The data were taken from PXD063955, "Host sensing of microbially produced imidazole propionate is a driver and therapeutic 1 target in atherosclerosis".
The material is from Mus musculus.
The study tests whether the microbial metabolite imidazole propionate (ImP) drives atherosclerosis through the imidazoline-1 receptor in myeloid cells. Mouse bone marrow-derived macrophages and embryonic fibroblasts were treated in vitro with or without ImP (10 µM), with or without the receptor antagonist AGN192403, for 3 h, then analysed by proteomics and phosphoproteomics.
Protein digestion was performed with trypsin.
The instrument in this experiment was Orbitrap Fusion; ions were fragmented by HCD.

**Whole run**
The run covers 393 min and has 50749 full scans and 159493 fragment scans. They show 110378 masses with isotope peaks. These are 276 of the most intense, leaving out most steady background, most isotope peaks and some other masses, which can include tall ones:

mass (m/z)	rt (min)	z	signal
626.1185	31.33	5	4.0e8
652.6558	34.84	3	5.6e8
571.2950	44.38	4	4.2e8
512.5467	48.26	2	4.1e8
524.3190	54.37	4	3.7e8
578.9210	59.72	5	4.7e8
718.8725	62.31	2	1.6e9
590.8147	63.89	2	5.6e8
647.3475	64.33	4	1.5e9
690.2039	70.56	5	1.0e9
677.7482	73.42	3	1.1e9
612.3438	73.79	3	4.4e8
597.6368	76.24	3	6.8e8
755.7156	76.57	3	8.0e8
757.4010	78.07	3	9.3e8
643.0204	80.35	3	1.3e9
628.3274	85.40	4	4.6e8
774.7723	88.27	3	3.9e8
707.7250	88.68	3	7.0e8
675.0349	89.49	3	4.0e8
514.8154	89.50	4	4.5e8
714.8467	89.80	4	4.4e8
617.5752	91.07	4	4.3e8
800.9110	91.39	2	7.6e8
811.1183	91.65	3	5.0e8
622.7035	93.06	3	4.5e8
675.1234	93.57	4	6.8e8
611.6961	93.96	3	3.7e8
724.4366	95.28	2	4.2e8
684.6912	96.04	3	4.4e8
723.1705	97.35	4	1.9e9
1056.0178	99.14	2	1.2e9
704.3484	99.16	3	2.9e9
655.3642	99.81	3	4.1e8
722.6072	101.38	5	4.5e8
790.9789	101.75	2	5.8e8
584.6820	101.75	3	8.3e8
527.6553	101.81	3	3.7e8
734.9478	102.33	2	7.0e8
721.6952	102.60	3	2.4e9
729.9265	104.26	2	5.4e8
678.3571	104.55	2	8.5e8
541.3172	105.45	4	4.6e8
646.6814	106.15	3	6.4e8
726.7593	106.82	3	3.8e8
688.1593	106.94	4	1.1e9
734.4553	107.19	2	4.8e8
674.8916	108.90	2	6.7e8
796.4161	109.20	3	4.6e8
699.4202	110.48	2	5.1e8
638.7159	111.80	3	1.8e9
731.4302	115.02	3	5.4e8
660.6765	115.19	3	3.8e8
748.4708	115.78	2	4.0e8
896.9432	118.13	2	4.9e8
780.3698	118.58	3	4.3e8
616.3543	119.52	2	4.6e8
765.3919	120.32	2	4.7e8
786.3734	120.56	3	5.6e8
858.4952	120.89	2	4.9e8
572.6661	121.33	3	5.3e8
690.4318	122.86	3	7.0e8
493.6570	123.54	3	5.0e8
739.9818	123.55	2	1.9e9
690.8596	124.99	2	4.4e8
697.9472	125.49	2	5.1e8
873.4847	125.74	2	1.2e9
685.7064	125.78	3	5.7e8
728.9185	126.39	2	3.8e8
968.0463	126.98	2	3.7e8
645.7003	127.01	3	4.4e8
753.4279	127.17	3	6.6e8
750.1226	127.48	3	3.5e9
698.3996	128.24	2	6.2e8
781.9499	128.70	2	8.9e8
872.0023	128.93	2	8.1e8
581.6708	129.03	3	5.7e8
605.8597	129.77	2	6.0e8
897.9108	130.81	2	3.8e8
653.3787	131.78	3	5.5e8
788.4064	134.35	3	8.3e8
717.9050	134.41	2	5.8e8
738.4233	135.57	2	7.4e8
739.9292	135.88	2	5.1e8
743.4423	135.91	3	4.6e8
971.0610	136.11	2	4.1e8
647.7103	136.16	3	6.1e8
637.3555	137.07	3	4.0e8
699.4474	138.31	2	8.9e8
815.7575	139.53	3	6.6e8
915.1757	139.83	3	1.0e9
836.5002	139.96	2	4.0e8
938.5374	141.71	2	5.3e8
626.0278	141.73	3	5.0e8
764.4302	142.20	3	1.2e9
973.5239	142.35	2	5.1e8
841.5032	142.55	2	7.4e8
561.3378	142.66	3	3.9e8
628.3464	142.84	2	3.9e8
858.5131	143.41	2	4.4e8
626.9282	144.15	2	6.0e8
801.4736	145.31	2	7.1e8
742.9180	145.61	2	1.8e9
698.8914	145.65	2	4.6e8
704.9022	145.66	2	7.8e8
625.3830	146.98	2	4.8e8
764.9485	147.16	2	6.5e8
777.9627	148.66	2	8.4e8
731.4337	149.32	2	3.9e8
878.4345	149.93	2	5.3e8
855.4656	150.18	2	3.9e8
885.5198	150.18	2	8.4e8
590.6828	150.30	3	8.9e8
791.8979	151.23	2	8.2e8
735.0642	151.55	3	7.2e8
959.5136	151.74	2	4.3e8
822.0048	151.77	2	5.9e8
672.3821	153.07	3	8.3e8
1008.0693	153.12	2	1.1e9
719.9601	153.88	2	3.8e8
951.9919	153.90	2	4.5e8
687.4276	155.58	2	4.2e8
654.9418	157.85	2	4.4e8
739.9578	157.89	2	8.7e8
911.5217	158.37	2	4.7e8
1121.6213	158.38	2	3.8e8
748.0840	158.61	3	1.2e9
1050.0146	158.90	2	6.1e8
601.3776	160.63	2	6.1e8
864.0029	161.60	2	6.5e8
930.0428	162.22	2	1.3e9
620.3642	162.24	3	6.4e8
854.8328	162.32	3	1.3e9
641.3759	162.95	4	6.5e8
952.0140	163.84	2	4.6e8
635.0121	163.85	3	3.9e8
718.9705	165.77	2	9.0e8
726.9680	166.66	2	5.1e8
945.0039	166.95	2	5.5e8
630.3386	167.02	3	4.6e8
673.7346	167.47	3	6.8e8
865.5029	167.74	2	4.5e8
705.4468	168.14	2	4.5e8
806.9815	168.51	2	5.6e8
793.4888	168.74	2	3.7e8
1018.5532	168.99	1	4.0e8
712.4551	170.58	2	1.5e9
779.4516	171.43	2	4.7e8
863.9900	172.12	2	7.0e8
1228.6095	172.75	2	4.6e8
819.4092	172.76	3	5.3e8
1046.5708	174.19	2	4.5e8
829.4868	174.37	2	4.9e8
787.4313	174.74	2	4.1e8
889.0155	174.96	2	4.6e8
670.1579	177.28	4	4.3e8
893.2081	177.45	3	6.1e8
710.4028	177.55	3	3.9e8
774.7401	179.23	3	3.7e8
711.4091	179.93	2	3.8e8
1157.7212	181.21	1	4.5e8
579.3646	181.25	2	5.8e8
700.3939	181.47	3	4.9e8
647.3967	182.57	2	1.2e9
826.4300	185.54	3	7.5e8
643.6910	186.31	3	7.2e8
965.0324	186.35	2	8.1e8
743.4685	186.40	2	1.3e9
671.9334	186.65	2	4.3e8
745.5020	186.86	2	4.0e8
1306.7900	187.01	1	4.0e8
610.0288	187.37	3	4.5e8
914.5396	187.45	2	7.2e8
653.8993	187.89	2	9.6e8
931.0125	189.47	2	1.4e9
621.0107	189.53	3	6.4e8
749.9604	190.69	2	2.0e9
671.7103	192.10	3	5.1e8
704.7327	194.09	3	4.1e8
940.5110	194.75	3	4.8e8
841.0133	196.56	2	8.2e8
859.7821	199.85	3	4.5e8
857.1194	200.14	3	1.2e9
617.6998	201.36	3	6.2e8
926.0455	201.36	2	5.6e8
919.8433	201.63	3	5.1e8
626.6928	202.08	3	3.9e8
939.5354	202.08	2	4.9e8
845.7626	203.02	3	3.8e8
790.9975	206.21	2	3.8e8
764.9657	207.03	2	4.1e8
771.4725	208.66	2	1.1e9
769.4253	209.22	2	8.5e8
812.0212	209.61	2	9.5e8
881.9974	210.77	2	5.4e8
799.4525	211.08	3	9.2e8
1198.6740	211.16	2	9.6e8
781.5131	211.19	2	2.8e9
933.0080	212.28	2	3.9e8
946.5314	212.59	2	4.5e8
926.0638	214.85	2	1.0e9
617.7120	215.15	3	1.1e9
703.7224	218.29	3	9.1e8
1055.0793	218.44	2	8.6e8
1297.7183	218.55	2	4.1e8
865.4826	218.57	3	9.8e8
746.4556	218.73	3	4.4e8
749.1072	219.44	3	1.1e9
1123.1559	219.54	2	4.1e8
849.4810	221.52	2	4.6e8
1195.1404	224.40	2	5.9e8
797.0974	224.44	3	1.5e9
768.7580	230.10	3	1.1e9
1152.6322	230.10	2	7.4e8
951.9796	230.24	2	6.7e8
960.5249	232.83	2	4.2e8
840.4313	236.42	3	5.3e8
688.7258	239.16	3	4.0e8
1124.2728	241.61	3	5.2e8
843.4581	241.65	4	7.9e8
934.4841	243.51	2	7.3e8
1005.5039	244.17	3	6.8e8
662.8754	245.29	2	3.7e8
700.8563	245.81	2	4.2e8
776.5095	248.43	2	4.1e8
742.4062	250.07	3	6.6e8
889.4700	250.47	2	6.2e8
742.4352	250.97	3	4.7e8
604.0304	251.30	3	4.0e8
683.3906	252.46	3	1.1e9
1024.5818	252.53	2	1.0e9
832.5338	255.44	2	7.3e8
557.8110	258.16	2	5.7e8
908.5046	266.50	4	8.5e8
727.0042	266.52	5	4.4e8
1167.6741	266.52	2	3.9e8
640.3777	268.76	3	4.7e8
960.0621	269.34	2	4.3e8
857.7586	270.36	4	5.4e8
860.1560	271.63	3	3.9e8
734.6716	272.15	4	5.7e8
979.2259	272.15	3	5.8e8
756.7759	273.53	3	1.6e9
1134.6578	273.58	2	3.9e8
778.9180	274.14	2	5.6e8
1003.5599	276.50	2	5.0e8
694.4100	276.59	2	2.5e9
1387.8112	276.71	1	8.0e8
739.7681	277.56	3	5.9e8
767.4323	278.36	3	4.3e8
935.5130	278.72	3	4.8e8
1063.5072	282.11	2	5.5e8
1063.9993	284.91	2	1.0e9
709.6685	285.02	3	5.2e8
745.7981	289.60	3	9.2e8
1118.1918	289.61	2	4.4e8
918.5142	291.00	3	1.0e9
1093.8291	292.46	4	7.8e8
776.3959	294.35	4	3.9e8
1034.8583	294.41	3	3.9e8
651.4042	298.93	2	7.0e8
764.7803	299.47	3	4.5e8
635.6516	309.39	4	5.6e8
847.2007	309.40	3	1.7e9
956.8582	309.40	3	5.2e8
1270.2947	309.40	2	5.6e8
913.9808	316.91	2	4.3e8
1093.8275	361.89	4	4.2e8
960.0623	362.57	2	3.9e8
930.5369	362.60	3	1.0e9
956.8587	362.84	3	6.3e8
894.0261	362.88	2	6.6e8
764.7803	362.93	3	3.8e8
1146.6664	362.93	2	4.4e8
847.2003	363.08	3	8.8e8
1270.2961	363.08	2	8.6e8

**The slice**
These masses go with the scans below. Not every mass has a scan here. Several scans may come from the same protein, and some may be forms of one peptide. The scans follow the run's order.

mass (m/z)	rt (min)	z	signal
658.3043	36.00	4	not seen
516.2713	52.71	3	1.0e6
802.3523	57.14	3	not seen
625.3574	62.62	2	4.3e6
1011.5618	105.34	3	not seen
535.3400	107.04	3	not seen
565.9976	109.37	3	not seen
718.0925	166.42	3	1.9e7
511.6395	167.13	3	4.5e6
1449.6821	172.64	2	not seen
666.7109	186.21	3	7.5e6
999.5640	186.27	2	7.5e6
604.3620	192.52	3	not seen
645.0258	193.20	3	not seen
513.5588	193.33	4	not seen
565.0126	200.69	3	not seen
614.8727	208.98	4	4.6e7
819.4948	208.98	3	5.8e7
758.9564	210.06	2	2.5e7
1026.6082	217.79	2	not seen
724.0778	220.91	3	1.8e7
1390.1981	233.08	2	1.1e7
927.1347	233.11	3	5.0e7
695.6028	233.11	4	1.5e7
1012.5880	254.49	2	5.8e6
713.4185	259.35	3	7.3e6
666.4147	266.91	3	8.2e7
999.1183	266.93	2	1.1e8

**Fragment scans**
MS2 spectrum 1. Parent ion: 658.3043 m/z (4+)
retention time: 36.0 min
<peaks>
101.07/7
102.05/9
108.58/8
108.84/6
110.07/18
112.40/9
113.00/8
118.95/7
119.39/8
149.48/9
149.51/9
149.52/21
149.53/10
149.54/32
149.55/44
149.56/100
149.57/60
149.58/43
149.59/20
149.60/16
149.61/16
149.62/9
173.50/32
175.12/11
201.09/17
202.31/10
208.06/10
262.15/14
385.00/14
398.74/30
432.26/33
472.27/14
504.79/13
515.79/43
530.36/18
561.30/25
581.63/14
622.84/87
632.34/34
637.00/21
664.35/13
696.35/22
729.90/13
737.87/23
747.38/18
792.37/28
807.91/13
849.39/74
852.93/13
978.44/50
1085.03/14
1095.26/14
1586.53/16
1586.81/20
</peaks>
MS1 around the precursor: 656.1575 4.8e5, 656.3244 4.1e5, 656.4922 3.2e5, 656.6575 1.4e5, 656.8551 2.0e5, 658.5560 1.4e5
ID: PK[TMTpro]HEFSVDM[Oxidation]TC[Carbamidomethyl]EGC[Carbamidomethyl]AEAVSR - very strong
Peaks accounted for:
102.05: Imm-E
110.07: Imm-H
175.12: y1
201.09: internal AE
262.15: y2
398.74: b4(2+)
432.26: y4
472.27: b5(2+)
515.79: b6(2+)
530.36: b2
561.30: y5
622.84: b8(2+)
632.34: y6
696.35: b9(2+)
737.87: b10-H2O(2+)
792.37: y7
849.39: y8
978.44: y9

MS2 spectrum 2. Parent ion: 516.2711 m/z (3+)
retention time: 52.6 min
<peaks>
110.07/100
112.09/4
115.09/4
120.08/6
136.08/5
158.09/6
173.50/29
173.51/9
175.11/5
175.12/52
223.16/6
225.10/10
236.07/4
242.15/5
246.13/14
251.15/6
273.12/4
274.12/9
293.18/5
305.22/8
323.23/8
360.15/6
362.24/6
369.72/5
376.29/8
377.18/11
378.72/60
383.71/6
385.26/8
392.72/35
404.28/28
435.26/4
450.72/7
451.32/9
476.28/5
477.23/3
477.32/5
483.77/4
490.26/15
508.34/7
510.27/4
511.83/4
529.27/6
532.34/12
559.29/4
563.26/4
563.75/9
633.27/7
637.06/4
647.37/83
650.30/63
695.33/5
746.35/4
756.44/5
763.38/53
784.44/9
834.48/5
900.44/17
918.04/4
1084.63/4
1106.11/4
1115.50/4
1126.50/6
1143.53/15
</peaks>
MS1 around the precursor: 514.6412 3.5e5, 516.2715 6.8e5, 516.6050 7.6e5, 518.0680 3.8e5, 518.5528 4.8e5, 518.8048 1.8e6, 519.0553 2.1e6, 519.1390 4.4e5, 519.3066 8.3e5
ID: [TMTpro]-VQDHLC[Carbamidomethyl]LSDR - very strong
Peaks accounted for:
110.07: Imm-H
112.09: Imm-R-NH3
158.09: y1-NH3
175.12: y1
223.16: internal HL-CO
246.13: internal LC[Carbamidomethyl]-CO
251.15: internal HL
273.12: y2-NH3
274.12: internal LC[Carbamidomethyl]
305.22: cleaved tag
360.15: y3-NH3
376.29: a1
377.18: y3
383.71: b4-H2O(2+)
392.72: b4(2+)
404.28: b1
450.72: y7(2+)
490.26: y4
510.27: parent-H2O(3+)
529.27: b6(2+)
532.34: b2
563.26: y9-H2O(2+)
563.75: y9-NH3(2+)
633.27: y5-NH3
647.37: b3
650.30: y5
746.35: y6-NH3
756.44: a4
763.38: y6
784.44: b4
900.44: y7
1126.50: y9-NH3
1143.53: y9

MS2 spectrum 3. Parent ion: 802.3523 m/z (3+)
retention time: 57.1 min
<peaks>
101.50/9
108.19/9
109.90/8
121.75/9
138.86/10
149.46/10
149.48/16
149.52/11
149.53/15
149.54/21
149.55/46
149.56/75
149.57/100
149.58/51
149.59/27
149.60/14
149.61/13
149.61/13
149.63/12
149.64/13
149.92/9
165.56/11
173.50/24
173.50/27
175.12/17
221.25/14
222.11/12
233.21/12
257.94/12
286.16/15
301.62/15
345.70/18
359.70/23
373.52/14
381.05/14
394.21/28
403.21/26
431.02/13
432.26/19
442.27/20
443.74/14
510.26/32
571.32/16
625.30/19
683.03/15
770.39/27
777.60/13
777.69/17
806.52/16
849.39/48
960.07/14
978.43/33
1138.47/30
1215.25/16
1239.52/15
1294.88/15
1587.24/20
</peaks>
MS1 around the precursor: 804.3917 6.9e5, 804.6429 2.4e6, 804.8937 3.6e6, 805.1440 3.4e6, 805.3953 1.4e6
Compared with scan 1, this peptide measures about 225.15 Da lighter. Shared peaks include that scan's y1, y4, y8 and y9. Moved by the same mass, divided by the ion's charge: that scan's b4(2+) to 286.16 (b2(2+) here), b5(2+) to 359.70 (b3(2+) here), b6(2+) to 403.21 (b4(2+) here), b8(2+) to 510.26 (b6(2+) here).
ID: [TMTpro]-HEFSVDM[Oxidation]TC[Carbamidomethyl]EGC[Carbamidomethyl]AEAVSR - very strong
Peaks accounted for:
175.12: y1
286.16: b2(2+)
359.70: b3(2+)
394.21: b4-H2O(2+)
403.21: b4(2+)
432.26: y4
442.27: b1
443.74: b5-H2O(2+)
510.26: b6(2+)
571.32: b2
625.30: b8-H2O(2+)
849.39: y8
978.43: y9
1138.47: y10
1239.52: y11

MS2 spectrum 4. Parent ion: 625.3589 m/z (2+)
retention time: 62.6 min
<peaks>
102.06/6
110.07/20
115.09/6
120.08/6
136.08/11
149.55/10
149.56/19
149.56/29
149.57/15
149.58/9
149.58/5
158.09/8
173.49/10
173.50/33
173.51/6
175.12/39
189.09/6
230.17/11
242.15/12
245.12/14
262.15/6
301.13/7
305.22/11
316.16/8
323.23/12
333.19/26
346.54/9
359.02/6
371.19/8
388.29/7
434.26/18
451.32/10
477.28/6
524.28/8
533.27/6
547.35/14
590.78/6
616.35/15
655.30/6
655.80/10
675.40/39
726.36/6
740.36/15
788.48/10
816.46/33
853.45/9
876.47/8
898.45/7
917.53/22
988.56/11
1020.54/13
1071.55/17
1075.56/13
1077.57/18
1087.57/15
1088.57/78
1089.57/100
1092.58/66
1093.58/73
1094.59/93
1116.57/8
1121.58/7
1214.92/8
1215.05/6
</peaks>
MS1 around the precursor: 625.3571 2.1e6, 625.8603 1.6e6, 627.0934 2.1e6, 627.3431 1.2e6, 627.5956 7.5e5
ID: [TMTpro]-ELQIEASR - very strong
Peaks accounted for:
102.06: Imm-E
158.09: y1-NH3
175.12: y1
245.12: y2-NH3
262.15: y2
305.22: cleaved tag
316.16: y3-NH3
333.19: y3
371.19: internal QIE
434.26: b1
547.35: b2
616.35: parent-H2O(2+)
675.40: b3
788.48: b4
816.46: y7
917.53: b5
988.56: b6

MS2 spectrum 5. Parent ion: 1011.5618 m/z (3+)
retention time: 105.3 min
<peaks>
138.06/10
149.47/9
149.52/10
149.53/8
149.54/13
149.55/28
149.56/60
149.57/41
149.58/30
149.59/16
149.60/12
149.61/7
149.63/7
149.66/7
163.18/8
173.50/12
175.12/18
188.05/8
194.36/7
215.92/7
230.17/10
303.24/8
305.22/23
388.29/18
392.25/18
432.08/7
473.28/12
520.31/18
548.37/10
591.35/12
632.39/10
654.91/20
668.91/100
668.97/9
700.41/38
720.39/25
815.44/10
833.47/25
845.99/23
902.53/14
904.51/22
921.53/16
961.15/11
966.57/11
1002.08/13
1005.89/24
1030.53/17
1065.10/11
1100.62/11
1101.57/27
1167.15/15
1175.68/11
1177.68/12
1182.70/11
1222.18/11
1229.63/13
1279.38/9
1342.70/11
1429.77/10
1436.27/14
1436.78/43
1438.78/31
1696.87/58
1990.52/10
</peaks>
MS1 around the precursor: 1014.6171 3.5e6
ID: [TMTpro]-SQAELAK[TMTpro]PQELQASQDQVAQVR - very strong
Peaks accounted for:
175.12: y1
305.22: cleaved tag
392.25: b1
473.28: y4
520.31: b2
591.35: b3
668.91: b7(2+)
700.41: y6
720.39: b4
815.44: y7
833.47: b5
845.99: b10(2+)
902.53: b11(2+)
904.51: b6
966.57: b12(2+)
1002.08: b13(2+)
1005.89: parent-NH3(3+)
1030.53: y9
1065.10: y16(2+)
1100.62: y17(2+)
1101.57: y10
1167.15: b16(2+)
1222.18: b17-H2O(2+)
1229.63: y11
1342.70: y12
1696.87: y15

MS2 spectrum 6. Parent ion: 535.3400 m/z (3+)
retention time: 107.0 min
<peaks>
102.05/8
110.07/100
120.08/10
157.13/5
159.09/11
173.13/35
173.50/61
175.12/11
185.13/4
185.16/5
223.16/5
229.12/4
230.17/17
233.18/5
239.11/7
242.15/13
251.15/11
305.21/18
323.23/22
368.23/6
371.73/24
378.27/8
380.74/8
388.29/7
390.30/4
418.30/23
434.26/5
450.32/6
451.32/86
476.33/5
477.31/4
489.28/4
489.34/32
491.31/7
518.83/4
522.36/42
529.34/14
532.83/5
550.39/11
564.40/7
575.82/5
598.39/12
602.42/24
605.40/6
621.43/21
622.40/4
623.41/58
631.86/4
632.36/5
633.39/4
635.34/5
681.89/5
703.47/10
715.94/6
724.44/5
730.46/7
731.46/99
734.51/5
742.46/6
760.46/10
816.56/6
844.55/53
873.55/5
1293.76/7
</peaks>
ID: [TMTpro]-LALELHTAK[TMTpro] - very strong
Peaks accounted for:
102.05: Imm-E
110.07: Imm-H
157.13: internal AL-CO
185.13: internal AL
223.16: internal LH-CO
239.11: internal HT
251.15: internal LH
305.21: cleaved tag
371.73: y4-H2O(2+)
380.74: y4(2+)
390.30: a1
418.30: b1
451.32: y1
489.34: b2
491.31: b6(2+)
522.36: y2
529.34: parent-H2O(3+)
532.83: b7-H2O(2+)
602.42: b3
605.40: y3-H2O
623.41: y3
703.47: a4
731.46: b4
742.46: y4-H2O
760.46: y4
816.56: a5
844.55: b5
873.55: y5

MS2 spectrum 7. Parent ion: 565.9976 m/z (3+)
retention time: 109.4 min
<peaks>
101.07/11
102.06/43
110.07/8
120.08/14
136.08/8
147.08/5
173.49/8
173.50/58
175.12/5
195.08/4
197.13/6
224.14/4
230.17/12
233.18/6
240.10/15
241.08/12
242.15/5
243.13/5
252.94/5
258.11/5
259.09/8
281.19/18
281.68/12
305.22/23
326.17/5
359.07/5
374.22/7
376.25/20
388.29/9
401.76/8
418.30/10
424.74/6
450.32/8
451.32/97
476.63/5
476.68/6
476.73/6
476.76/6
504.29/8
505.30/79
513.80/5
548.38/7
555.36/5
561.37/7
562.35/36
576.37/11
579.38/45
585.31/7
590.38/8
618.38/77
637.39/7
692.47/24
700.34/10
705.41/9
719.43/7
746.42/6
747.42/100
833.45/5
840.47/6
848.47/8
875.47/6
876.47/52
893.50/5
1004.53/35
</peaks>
ID: [TMTpro]-AELEEQLQK[TMTpro] - very strong
Peaks accounted for:
101.07: Imm-Q
102.06: Imm-E
240.10: internal EQ-H2O
241.08: internal EE-H2O
242.15: internal QL
243.13: internal EL
258.11: internal EQ
259.09: internal EE
281.68: y2-NH3(2+)
305.22: cleaved tag
376.25: b1
451.32: y1
505.30: b2
561.37: y2-H2O
562.35: y2-NH3
579.38: y2
590.38: a3
618.38: b3
692.47: y3
719.43: a4
747.42: b4
848.47: a5
876.47: b5
1004.53: b6

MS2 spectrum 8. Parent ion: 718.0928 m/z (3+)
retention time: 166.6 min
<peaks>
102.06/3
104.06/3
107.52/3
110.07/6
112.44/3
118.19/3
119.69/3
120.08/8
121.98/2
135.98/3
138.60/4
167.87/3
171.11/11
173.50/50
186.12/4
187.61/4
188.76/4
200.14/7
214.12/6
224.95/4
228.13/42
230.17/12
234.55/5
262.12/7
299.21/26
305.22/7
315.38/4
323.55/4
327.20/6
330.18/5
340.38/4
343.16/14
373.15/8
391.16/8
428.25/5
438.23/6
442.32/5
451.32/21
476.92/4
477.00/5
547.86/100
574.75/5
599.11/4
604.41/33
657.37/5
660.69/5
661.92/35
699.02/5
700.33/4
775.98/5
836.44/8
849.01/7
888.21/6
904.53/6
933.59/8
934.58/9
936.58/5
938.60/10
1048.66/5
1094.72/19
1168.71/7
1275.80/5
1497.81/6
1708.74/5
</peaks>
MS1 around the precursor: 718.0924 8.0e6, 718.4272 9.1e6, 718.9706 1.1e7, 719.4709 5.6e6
ID: LGGVEFNIDLPNK[TMTpro]K[TMTpro] - very strong
Peaks accounted for:
102.06: Imm-E
120.08: Imm-F
171.11: b2
200.14: a3
214.12: internal GGV
228.13: b3
262.12: internal FN
299.21: a4
305.22: cleaved tag
327.20: b4
343.16: internal NID
373.15: internal EFN-H2O
391.16: internal EFN
438.23: b5-H2O
442.32: y2(2+)
451.32: y1
547.86: y4(2+)
604.41: y5(2+)
661.92: y6(2+)
700.33: b7-NH3
849.01: y9(2+)
904.53: y10-H2O(2+)
1094.72: y4

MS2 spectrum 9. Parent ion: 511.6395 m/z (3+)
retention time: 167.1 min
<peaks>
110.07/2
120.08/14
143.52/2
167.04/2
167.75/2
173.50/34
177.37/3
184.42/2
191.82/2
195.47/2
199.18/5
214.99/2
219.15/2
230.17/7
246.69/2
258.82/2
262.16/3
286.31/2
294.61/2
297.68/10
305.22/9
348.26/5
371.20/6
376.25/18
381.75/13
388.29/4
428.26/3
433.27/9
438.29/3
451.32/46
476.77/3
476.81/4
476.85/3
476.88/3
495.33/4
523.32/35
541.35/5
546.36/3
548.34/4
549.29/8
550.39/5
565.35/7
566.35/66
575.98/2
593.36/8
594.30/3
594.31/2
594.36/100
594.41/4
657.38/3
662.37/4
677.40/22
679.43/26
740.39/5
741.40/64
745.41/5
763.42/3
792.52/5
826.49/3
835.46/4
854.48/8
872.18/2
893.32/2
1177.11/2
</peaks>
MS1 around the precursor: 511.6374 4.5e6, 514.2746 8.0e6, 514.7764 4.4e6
ID: [TMTpro]-AFAM[Oxidation]IIDK[TMTpro] - very strong
Peaks accounted for:
120.08: Imm-F
305.22: cleaved tag
348.26: a1
376.25: b1
451.32: y1
495.33: a2
523.32: b2
548.34: y2-H2O
566.35: y2
594.36: b3
677.40: b4-CH4SO
679.43: y3
741.40: b4
792.52: y4
826.49: a5
854.48: b5

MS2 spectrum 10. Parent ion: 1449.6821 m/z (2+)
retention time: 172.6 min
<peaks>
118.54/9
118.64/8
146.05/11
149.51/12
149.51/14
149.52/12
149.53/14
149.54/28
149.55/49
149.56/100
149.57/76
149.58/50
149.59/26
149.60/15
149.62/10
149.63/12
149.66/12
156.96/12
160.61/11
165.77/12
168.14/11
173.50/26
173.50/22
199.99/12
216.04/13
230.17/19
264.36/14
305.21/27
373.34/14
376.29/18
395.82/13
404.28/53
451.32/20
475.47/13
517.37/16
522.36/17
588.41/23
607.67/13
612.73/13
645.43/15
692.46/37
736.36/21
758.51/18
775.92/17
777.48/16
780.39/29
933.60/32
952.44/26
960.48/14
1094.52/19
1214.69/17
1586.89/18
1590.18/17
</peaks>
ID: [TMTpro]-VGC[Carbamidomethyl]DESPSPSEQQVAQDTEEVFR - weak
Peaks accounted for:
305.21: cleaved tag
376.29: a1
404.28: b1
736.36: b4
780.39: y6
952.44: b6
1094.52: y9

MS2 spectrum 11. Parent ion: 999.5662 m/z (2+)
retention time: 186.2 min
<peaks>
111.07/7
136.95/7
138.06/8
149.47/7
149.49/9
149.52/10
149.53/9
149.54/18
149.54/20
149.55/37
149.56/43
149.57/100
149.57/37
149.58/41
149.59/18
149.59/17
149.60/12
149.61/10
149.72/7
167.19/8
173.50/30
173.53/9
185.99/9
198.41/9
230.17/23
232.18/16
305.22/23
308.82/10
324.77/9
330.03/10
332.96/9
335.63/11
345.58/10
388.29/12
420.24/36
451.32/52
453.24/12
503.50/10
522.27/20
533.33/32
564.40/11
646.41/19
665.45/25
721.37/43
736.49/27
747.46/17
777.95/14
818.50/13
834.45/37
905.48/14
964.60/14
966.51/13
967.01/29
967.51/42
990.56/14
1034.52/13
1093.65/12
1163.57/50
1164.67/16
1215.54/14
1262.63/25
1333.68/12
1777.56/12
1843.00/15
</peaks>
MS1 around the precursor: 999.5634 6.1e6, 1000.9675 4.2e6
ID: [TMTpro]-GC[Carbamidomethyl]AQLAEEVATLK[TMTpro] - very strong
Peaks accounted for:
305.22: cleaved tag
451.32: y1
522.27: b2
564.40: y2
665.45: y3
721.37: b4
736.49: y4
834.45: b5
905.48: b6
964.60: y6
990.56: parent-H2O(2+)
1034.52: b7
1093.65: y7
1163.57: b8
1164.67: y8
1262.63: b9
1333.68: b10

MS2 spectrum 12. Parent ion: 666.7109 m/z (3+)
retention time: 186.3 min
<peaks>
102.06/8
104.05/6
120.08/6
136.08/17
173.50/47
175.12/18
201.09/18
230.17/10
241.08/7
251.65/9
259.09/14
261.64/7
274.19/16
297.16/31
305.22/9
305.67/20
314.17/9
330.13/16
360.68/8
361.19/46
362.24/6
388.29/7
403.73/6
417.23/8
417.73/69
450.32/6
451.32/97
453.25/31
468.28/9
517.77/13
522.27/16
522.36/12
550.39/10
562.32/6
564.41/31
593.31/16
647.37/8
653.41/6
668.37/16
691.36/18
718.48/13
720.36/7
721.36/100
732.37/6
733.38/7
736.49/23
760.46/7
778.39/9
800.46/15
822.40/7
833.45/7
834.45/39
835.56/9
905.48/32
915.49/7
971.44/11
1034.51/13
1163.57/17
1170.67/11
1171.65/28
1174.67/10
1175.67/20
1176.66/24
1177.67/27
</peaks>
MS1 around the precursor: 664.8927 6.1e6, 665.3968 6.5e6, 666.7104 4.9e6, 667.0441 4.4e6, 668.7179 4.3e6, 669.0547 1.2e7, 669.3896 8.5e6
Same neutral mass as scan 11, in a different charge state and at about the same time. Shared peaks include scan 11's b2, b4, b5, b6, b8, y1, y2 and y4.
ID: [TMTpro]-GC[Carbamidomethyl]AQLAEEVATLK[TMTpro] - very strong
Peaks accounted for:
102.06: Imm-E
305.22: cleaved tag
314.17: internal LAE
330.13: internal AEE
362.24: b1
451.32: y1
522.27: b2
564.41: y2
593.31: b3
718.48: y4-H2O
721.36: b4
736.49: y4
834.45: b5
835.56: y5
905.48: b6
1163.57: b8

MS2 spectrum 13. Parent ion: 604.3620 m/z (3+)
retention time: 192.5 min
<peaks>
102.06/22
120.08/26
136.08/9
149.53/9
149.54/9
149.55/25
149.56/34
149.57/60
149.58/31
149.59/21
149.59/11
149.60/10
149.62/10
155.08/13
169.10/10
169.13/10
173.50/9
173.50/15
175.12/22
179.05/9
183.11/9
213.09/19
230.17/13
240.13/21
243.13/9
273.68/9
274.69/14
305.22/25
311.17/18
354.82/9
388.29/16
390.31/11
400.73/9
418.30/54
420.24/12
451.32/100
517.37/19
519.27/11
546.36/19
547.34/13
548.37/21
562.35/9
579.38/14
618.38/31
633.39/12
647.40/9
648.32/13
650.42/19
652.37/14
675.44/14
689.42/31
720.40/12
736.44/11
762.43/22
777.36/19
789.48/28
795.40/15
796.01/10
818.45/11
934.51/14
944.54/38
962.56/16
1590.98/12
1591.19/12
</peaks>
ID: [TMTpro]-LQSELSLMGPK[TMTpro] - strong
Peaks accounted for:
102.06: Imm-E
274.69: y2(2+)
305.22: cleaved tag
390.31: a1
418.30: b1
451.32: y1
546.36: b2
548.37: y2
633.39: b3
736.44: y4
762.43: b4
944.54: b6-H2O
962.56: b6

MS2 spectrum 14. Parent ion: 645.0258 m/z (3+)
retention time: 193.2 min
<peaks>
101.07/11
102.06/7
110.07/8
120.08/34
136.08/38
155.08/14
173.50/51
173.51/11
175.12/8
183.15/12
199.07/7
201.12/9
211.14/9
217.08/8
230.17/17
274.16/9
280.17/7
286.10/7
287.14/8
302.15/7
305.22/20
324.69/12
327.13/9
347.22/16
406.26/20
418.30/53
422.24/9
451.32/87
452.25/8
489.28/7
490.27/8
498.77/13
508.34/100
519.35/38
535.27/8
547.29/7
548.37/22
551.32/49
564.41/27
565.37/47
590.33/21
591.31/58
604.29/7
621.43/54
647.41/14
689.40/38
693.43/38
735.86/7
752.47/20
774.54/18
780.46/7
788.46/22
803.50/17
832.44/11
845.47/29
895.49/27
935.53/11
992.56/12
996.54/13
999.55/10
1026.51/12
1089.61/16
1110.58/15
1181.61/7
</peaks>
ID: [TMTpro]-LFQSDTNAMLGK[TMTpro] - very strong
Peaks accounted for:
101.07: Imm-Q
120.08: Imm-F
287.14: internal TNA
302.15: internal MLG
305.22: cleaved tag
418.30: b1
451.32: y1
508.34: y2
565.37: b2
621.43: y3
693.43: b3
752.47: y4
780.46: b4
895.49: b5
996.54: b6
1110.58: b7
1181.61: b8
Looks chimeric with: [TMTpro]-TIPNDPGFVVTLSNR [z=3] - y1 175.12, y4 489.28, b2 519.35, y5 590.33, y6 689.40, y7 788.46, b5 845.47, y8 935.53, y9 992.56, b7 999.55, y10 1089.61

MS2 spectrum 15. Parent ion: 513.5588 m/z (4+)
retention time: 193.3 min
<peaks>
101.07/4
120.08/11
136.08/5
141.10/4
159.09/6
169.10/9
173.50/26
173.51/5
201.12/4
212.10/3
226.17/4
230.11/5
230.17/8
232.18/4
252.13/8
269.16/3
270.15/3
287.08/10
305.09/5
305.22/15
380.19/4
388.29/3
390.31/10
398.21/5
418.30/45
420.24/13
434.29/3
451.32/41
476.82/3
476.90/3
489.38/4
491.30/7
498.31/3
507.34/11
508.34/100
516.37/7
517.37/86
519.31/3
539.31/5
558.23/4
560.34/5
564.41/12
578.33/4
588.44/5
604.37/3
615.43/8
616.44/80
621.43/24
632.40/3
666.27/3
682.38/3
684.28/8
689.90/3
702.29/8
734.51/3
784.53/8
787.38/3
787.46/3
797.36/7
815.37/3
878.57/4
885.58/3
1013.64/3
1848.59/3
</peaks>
ID: [TMTpro]-LVVPATQC[Carbamidomethyl]GSLIGK[TMTpro] - very strong
Peaks accounted for:
101.07: Imm-Q
141.10: internal PA-CO
169.10: internal PA
201.12: internal SL
212.10: internal TQ-H2O
226.17: y1(2+)
230.11: internal TQ
252.13: internal PAT-H2O
270.15: internal PAT
287.08: internal C[Carbamidomethyl]GS-H2O
305.09: internal C[Carbamidomethyl]GS
305.22: cleaved tag
390.31: a1
398.21: internal PATQ
418.30: b1
451.32: y1
489.38: a2
508.34: y2
517.37: b2
558.23: internal PATQC[Carbamidomethyl]
588.44: a3
616.44: b3
621.43: y3
734.51: y4
784.53: b5
878.57: y6
885.58: b6
1013.64: b7

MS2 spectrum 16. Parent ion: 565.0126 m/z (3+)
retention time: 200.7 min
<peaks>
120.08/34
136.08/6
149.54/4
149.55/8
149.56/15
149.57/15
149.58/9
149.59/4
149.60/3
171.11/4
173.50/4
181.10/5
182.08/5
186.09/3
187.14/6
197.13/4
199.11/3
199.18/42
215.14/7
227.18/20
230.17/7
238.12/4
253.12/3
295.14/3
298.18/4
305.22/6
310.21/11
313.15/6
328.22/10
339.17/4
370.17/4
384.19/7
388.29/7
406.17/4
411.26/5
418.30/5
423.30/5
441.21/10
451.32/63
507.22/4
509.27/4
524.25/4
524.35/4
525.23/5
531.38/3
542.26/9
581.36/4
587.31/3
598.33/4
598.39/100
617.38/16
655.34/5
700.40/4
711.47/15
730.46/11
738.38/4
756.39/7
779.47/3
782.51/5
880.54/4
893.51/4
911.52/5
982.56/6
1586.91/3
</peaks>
ID: IITLTGPTNAIFK[TMTpro] - very strong
Peaks accounted for:
120.08: Imm-F
171.11: internal PT-CO
181.10: internal PT-H2O
186.09: internal NA
187.14: internal IT-CO
197.13: internal IT-H2O
199.11: internal PT
199.18: a2
215.14: internal IT
227.18: b2
295.14: internal PTN-H2O
305.22: cleaved tag
310.21: b3-H2O
313.15: internal PTN
328.22: b3
370.17: internal GPTN
384.19: internal PTNA
423.30: b4-H2O
451.32: y1
524.35: b5-H2O
581.36: b6-H2O
598.39: y2
711.47: y3
779.47: b8-H2O
782.51: y4
893.51: b9-H2O
911.52: b9
982.56: b10

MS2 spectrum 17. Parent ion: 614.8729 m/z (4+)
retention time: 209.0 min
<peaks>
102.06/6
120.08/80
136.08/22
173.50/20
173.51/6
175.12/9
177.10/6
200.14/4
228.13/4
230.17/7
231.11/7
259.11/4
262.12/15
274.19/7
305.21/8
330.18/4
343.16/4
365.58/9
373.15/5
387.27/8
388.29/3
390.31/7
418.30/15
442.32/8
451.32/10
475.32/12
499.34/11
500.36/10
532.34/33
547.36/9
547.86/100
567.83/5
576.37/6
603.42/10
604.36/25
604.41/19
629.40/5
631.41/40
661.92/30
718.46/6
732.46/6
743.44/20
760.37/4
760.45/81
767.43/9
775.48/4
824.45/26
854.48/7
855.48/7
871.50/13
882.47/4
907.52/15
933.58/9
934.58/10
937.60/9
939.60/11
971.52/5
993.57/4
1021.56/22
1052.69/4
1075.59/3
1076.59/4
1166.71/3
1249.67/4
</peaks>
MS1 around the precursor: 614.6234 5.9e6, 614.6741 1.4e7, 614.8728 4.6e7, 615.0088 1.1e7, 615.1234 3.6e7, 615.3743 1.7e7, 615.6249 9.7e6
Compared with scan 8, the neutral mass is about 304.21 Da heavier. The peaks in common include that scan's y1, y2(2+), y4(2+), y5(2+) and y6(2+). Moved by the same mass: scan 8's b2 to 475.32, b3 to 532.34, b4 to 631.41.
ID: [TMTpro]-LGGVEFNIDLPNK[TMTpro]K[TMTpro] - very strong
Peaks accounted for:
102.06: Imm-E
120.08: Imm-F
200.14: internal NI-CO
228.13: internal NI
262.12: internal FN
305.21: cleaved tag
343.16: internal NID
365.58: y4(3+)
390.31: a1
418.30: b1
442.32: y2(2+)
451.32: y1
475.32: b2
499.34: y3(2+)
532.34: b3
547.86: y4(2+)
603.42: a4
604.41: y5(2+)
631.41: b4
661.92: y6(2+)
718.46: y7(2+)
732.46: a5
760.45: b5
775.48: y8(2+)
907.52: b6
993.57: a7
1021.56: b7
1249.67: b9

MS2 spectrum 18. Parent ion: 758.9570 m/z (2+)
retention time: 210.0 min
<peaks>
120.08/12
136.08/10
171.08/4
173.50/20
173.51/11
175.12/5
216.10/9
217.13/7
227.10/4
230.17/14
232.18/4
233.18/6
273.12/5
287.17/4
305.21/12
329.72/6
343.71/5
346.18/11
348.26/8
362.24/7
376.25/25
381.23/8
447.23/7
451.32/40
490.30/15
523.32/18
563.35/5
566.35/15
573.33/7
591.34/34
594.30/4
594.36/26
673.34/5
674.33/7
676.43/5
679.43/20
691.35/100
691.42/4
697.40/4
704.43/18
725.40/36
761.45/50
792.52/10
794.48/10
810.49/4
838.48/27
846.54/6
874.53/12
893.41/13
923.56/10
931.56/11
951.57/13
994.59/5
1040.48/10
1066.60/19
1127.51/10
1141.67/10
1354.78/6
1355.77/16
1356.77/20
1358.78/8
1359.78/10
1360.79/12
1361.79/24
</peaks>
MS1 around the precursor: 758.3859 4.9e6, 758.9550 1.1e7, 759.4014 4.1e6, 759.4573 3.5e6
Compared with scan 9, this peptide measures about 16.00 Da lighter. Recurring here: scan 9's b1, b2, b3, y1, y2, y3 and y4. Shifted by that mass: scan 9's b4 to 725.40, b5 to 838.48.
ID: [TMTpro]-AFAMIIDK[TMTpro] - very strong
Peaks accounted for:
120.08: Imm-F
305.21: cleaved tag
348.26: a1
376.25: b1
451.32: y1
523.32: b2
566.35: y2
594.36: b3
679.43: y3
697.40: a4
725.40: b4
792.52: y4
810.49: a5
838.48: b5
923.56: y5
951.57: b6
994.59: y6
1066.60: b7
1141.67: y7
Looks chimeric with: [TMTpro]-GQTLGLGNTSFSDPFTGGGR [z=3] - y1 175.12, y4 346.18, y5 447.23, b2 490.30, b3 591.34, y6 594.30, y7 691.35, b4 704.43, b5 761.45, b6 874.53, y9 893.41, b7 931.56, y10 1040.48, y11 1127.51

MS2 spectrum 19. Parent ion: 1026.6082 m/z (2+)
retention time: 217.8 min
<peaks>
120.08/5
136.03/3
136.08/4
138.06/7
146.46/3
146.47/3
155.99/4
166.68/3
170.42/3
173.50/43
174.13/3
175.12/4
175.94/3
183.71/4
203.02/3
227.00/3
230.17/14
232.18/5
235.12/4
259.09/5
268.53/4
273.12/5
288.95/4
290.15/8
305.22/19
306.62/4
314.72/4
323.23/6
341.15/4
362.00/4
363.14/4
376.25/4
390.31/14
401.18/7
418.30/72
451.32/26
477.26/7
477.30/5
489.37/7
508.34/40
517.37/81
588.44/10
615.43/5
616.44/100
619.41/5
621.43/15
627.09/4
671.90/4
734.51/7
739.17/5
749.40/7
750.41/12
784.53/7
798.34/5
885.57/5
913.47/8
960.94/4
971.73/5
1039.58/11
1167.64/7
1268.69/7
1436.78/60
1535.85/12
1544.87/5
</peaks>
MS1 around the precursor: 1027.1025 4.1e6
ID: [TMTpro]-LVVPATQ[Deamidated]C[Carbamidomethyl]GSLIGK[TMTpro] - very weak
Peaks accounted for:
305.22: cleaved tag
390.31: a1
418.30: b1
451.32: y1
489.37: a2
508.34: y2
517.37: b2
588.44: a3
616.44: b3
621.43: y3
734.51: y4
784.53: b5
885.57: b6
1167.64: y8
1268.69: y9
1436.78: y11
1535.85: y12
1544.87: b12

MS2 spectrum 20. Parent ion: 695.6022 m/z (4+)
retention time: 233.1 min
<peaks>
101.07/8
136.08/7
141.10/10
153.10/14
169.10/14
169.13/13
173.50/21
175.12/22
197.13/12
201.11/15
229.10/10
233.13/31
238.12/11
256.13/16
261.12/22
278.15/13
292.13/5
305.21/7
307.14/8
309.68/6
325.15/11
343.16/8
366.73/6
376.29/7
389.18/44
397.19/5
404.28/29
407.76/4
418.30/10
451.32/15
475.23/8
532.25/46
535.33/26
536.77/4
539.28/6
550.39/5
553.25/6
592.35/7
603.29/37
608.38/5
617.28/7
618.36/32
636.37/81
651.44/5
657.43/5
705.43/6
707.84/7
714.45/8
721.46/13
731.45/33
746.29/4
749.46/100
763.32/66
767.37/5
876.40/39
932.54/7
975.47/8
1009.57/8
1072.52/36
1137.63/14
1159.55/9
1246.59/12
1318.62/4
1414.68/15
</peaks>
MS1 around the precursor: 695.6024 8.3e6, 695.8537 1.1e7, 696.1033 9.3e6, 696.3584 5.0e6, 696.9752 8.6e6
ID: [TMTpro]-VMTIPYQPMPASSPVIC[Carbamidomethyl]AGGQDR - very strong
Peaks accounted for:
101.07: Imm-Q
136.08: Imm-Y
141.10: internal PA-CO
169.10: internal PA
169.13: internal PV-CO
175.12: y1
197.13: internal PV
201.11: internal PM-CO
229.10: internal PM
233.13: internal PY-CO
238.12: y4(2+)
256.13: internal PAS
261.12: internal PY
292.13: internal YQ
305.21: cleaved tag
343.16: internal PASS
376.29: a1
389.18: internal PYQ
397.19: internal PMPA
404.28: b1
475.23: y4
532.25: y5
535.33: b2
536.77: y10(2+)
539.28: internal PASSPV
603.29: y6
608.38: a3
617.28: internal PYQPM
618.36: b3-H2O
636.37: b3
707.84: y14(2+)
721.46: a4
731.45: b4-H2O
746.29: y7-NH3
749.46: b4
763.32: y7
876.40: y8
975.47: y9
1009.57: b6
1072.52: y10
1137.63: b7
1159.55: y11
1246.59: y12
1414.68: y14

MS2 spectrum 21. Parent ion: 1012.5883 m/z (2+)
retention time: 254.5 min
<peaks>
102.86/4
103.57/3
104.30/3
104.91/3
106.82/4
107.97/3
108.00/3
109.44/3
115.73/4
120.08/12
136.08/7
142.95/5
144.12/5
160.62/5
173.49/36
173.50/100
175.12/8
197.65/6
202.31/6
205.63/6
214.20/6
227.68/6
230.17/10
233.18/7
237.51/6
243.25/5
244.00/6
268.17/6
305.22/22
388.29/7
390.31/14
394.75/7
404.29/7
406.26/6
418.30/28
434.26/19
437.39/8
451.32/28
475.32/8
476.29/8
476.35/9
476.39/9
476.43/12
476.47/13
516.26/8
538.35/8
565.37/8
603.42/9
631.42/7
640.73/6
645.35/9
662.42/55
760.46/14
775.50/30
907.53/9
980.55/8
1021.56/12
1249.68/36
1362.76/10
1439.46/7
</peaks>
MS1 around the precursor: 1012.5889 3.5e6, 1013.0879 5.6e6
Against scan 17, the neutral mass is about 432.30 Da lighter. Shared peaks include that scan's b1, b2, b4, b5, b6, b7, b9 and y1.
ID: [TMTpro]-LGGVEFNIDLPNK[TMTpro] - very strong
Peaks accounted for:
120.08: Imm-F
305.22: cleaved tag
390.31: a1
418.30: b1
451.32: y1
475.32: b2
565.37: y2
603.42: a4
631.42: b4
662.42: y3
760.46: b5
775.50: y4
907.53: b6
1021.56: b7
1249.68: b9
1362.76: b10

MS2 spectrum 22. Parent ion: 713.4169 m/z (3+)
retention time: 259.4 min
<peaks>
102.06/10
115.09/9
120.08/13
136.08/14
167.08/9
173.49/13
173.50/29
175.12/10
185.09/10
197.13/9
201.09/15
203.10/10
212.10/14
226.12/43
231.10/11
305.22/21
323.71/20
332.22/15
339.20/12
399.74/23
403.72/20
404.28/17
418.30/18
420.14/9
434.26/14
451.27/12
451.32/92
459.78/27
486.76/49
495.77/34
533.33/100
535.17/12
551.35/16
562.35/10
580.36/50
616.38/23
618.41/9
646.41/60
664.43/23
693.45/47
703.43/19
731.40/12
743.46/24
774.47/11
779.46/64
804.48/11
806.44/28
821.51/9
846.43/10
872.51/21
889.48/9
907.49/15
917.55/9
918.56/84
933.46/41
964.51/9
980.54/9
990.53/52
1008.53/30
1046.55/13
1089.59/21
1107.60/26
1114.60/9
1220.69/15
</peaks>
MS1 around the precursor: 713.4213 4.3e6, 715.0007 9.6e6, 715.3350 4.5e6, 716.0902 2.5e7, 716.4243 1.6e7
ID: [TMTpro]-LDLC[Carbamidomethyl]TTVLPQIEK[TMTpro] - very strong
Peaks accounted for:
102.06: Imm-E
185.09: internal TT-H2O
203.10: internal TT
226.12: internal PQ
305.22: cleaved tag
339.20: internal LPQ
418.30: b1
451.27: y5-NH3(2+)
451.32: y1
459.78: y5(2+)
533.33: b2
562.35: y2-H2O
580.36: y2
616.38: y8(2+)
618.41: a3
646.41: b3
693.45: y3
804.48: y4-NH3
806.44: b4
821.51: y4
889.48: b5-H2O
907.49: b5
918.56: y5
980.54: a6
990.53: b6-H2O
1008.53: b6
1089.59: b7-H2O
1107.60: b7
1220.69: b8

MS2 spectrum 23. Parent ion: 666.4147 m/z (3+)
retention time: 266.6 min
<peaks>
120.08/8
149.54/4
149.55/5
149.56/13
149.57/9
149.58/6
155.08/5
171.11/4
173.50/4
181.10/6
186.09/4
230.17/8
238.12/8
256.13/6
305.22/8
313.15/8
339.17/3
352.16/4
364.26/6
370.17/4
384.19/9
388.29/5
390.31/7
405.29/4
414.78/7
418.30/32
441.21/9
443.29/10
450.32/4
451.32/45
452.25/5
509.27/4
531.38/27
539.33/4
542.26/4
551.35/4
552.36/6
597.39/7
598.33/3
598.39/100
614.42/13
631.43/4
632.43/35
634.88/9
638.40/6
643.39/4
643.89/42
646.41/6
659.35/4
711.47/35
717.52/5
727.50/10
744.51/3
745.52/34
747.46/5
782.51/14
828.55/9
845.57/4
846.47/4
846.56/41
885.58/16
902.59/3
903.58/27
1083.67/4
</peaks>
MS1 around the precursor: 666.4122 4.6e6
Compared with scan 16, the neutral mass is about 304.21 Da heavier. Recurring here: that scan's y1, y2, y3 and y4. Shifted by that mass: that scan's b2 to 531.38, b3 to 632.43.
ID: [TMTpro]-IITLTGPTNAIFK[TMTpro] - very strong
Peaks accounted for:
120.08: Imm-F
155.08: internal GP
186.09: internal NA
238.12: internal TGP-H2O
256.13: internal TGP
305.22: cleaved tag
313.15: internal PTN
370.17: internal GPTN
384.19: internal PTNA
390.31: a1
418.30: b1
451.32: y1
531.38: b2
598.39: y2
614.42: b3-H2O
632.43: b3
711.47: y3
717.52: a4
727.50: b4-H2O
745.52: b4
782.51: y4
828.55: b5-H2O
846.56: b5
885.58: b6-H2O
903.58: b6
1083.67: b8-H2O

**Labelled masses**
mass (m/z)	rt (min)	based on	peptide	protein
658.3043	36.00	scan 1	PK[TMTpro]HEFSVDM[Oxidation]TC[Carbamidomethyl]EGC[Carbamidomethyl]AEAVSR	Atox1
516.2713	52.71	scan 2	[TMTpro]-VQDHLC[Carbamidomethyl]LSDR	Pcnt
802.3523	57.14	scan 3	[TMTpro]-HEFSVDM[Oxidation]TC[Carbamidomethyl]EGC[Carbamidomethyl]AEAVSR	Atox1
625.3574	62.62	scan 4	[TMTpro]-ELQIEASR	Pcnt
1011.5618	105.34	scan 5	[TMTpro]-SQAELAK[TMTpro]PQELQASQDQVAQVR	Pcnt
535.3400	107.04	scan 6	[TMTpro]-LALELHTAK[TMTpro]	Pcnt
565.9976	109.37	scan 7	[TMTpro]-AELEEQLQK[TMTpro]	Pcnt
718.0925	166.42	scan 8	LGGVEFNIDLPNK[TMTpro]K[TMTpro]	Atox1
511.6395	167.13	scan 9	[TMTpro]-AFAM[Oxidation]IIDK[TMTpro]	Pcbp1 (or a close relative)
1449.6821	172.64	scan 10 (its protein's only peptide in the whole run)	[TMTpro]-VGC[Carbamidomethyl]DESPSPSEQQVAQDTEEVFR (uncertain)	Bak1, if the peptide is right (rests on one peptide)
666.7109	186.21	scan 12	[TMTpro]-GC[Carbamidomethyl]AQLAEEVATLK[TMTpro]	Pcnt
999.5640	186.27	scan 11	[TMTpro]-GC[Carbamidomethyl]AQLAEEVATLK[TMTpro]	Pcnt
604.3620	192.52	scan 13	[TMTpro]-LQSELSLMGPK[TMTpro]	Pcnt
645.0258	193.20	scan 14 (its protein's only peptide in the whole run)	[TMTpro]-LFQSDTNAMLGK[TMTpro]	Yeats4 (rests on one peptide)
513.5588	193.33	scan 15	[TMTpro]-LVVPATQC[Carbamidomethyl]GSLIGK[TMTpro]	Pcbp1
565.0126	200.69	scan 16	IITLTGPTNAIFK[TMTpro]	Pcbp1
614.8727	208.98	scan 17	[TMTpro]-LGGVEFNIDLPNK[TMTpro]K[TMTpro]	Atox1
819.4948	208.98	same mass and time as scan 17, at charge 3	[TMTpro]-LGGVEFNIDLPNK[TMTpro]K[TMTpro]	Atox1
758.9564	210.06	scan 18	[TMTpro]-AFAMIIDK[TMTpro]	Pcbp1 (or a close relative)
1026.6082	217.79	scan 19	[TMTpro]-LVVPATQ[Deamidated]C[Carbamidomethyl]GSLIGK[TMTpro] (only a guess)	Pcbp1, if the peptide is right
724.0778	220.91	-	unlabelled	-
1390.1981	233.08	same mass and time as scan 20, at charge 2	[TMTpro]-VMTIPYQPMPASSPVIC[Carbamidomethyl]AGGQDR	Pcbp1
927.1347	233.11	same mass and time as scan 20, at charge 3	[TMTpro]-VMTIPYQPMPASSPVIC[Carbamidomethyl]AGGQDR	Pcbp1
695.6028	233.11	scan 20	[TMTpro]-VMTIPYQPMPASSPVIC[Carbamidomethyl]AGGQDR	Pcbp1
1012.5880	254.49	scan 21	[TMTpro]-LGGVEFNIDLPNK[TMTpro]	Atox1
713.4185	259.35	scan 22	[TMTpro]-LDLC[Carbamidomethyl]TTVLPQIEK[TMTpro]	Katnb1
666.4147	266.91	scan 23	[TMTpro]-IITLTGPTNAIFK[TMTpro]	Pcbp1
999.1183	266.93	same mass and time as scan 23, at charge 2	[TMTpro]-IITLTGPTNAIFK[TMTpro]	Pcbp1

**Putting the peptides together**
- Scans 1, 3, 8, 17 and 21: 4 peptides of Copper transport protein ATOX1 (Atox1, O08997). These scans cover residues 2-21 and 26-39 of its 68 residues.
- Scans 2, 4, 5, 6, 7, 11, 12 and 13: 7 peptides of Pericentrin (Pcnt, P48725). These scans cover residues 746-754, 859-880, 1103-1111, 1229-1241, 1474-1484, 2146-2155 and 2362-2369 of its 2898 residues.
- Scans 9, 15, 16, 18, 20 and 23: 4 peptides of Poly(rC)-binding protein 1 (Pcbp1, P60335). These scans cover residues 58-78, 102-115 and 178-200 of its 356 residues. 1 of the peptides could also come from a close relative. Scan 19 may belong here too.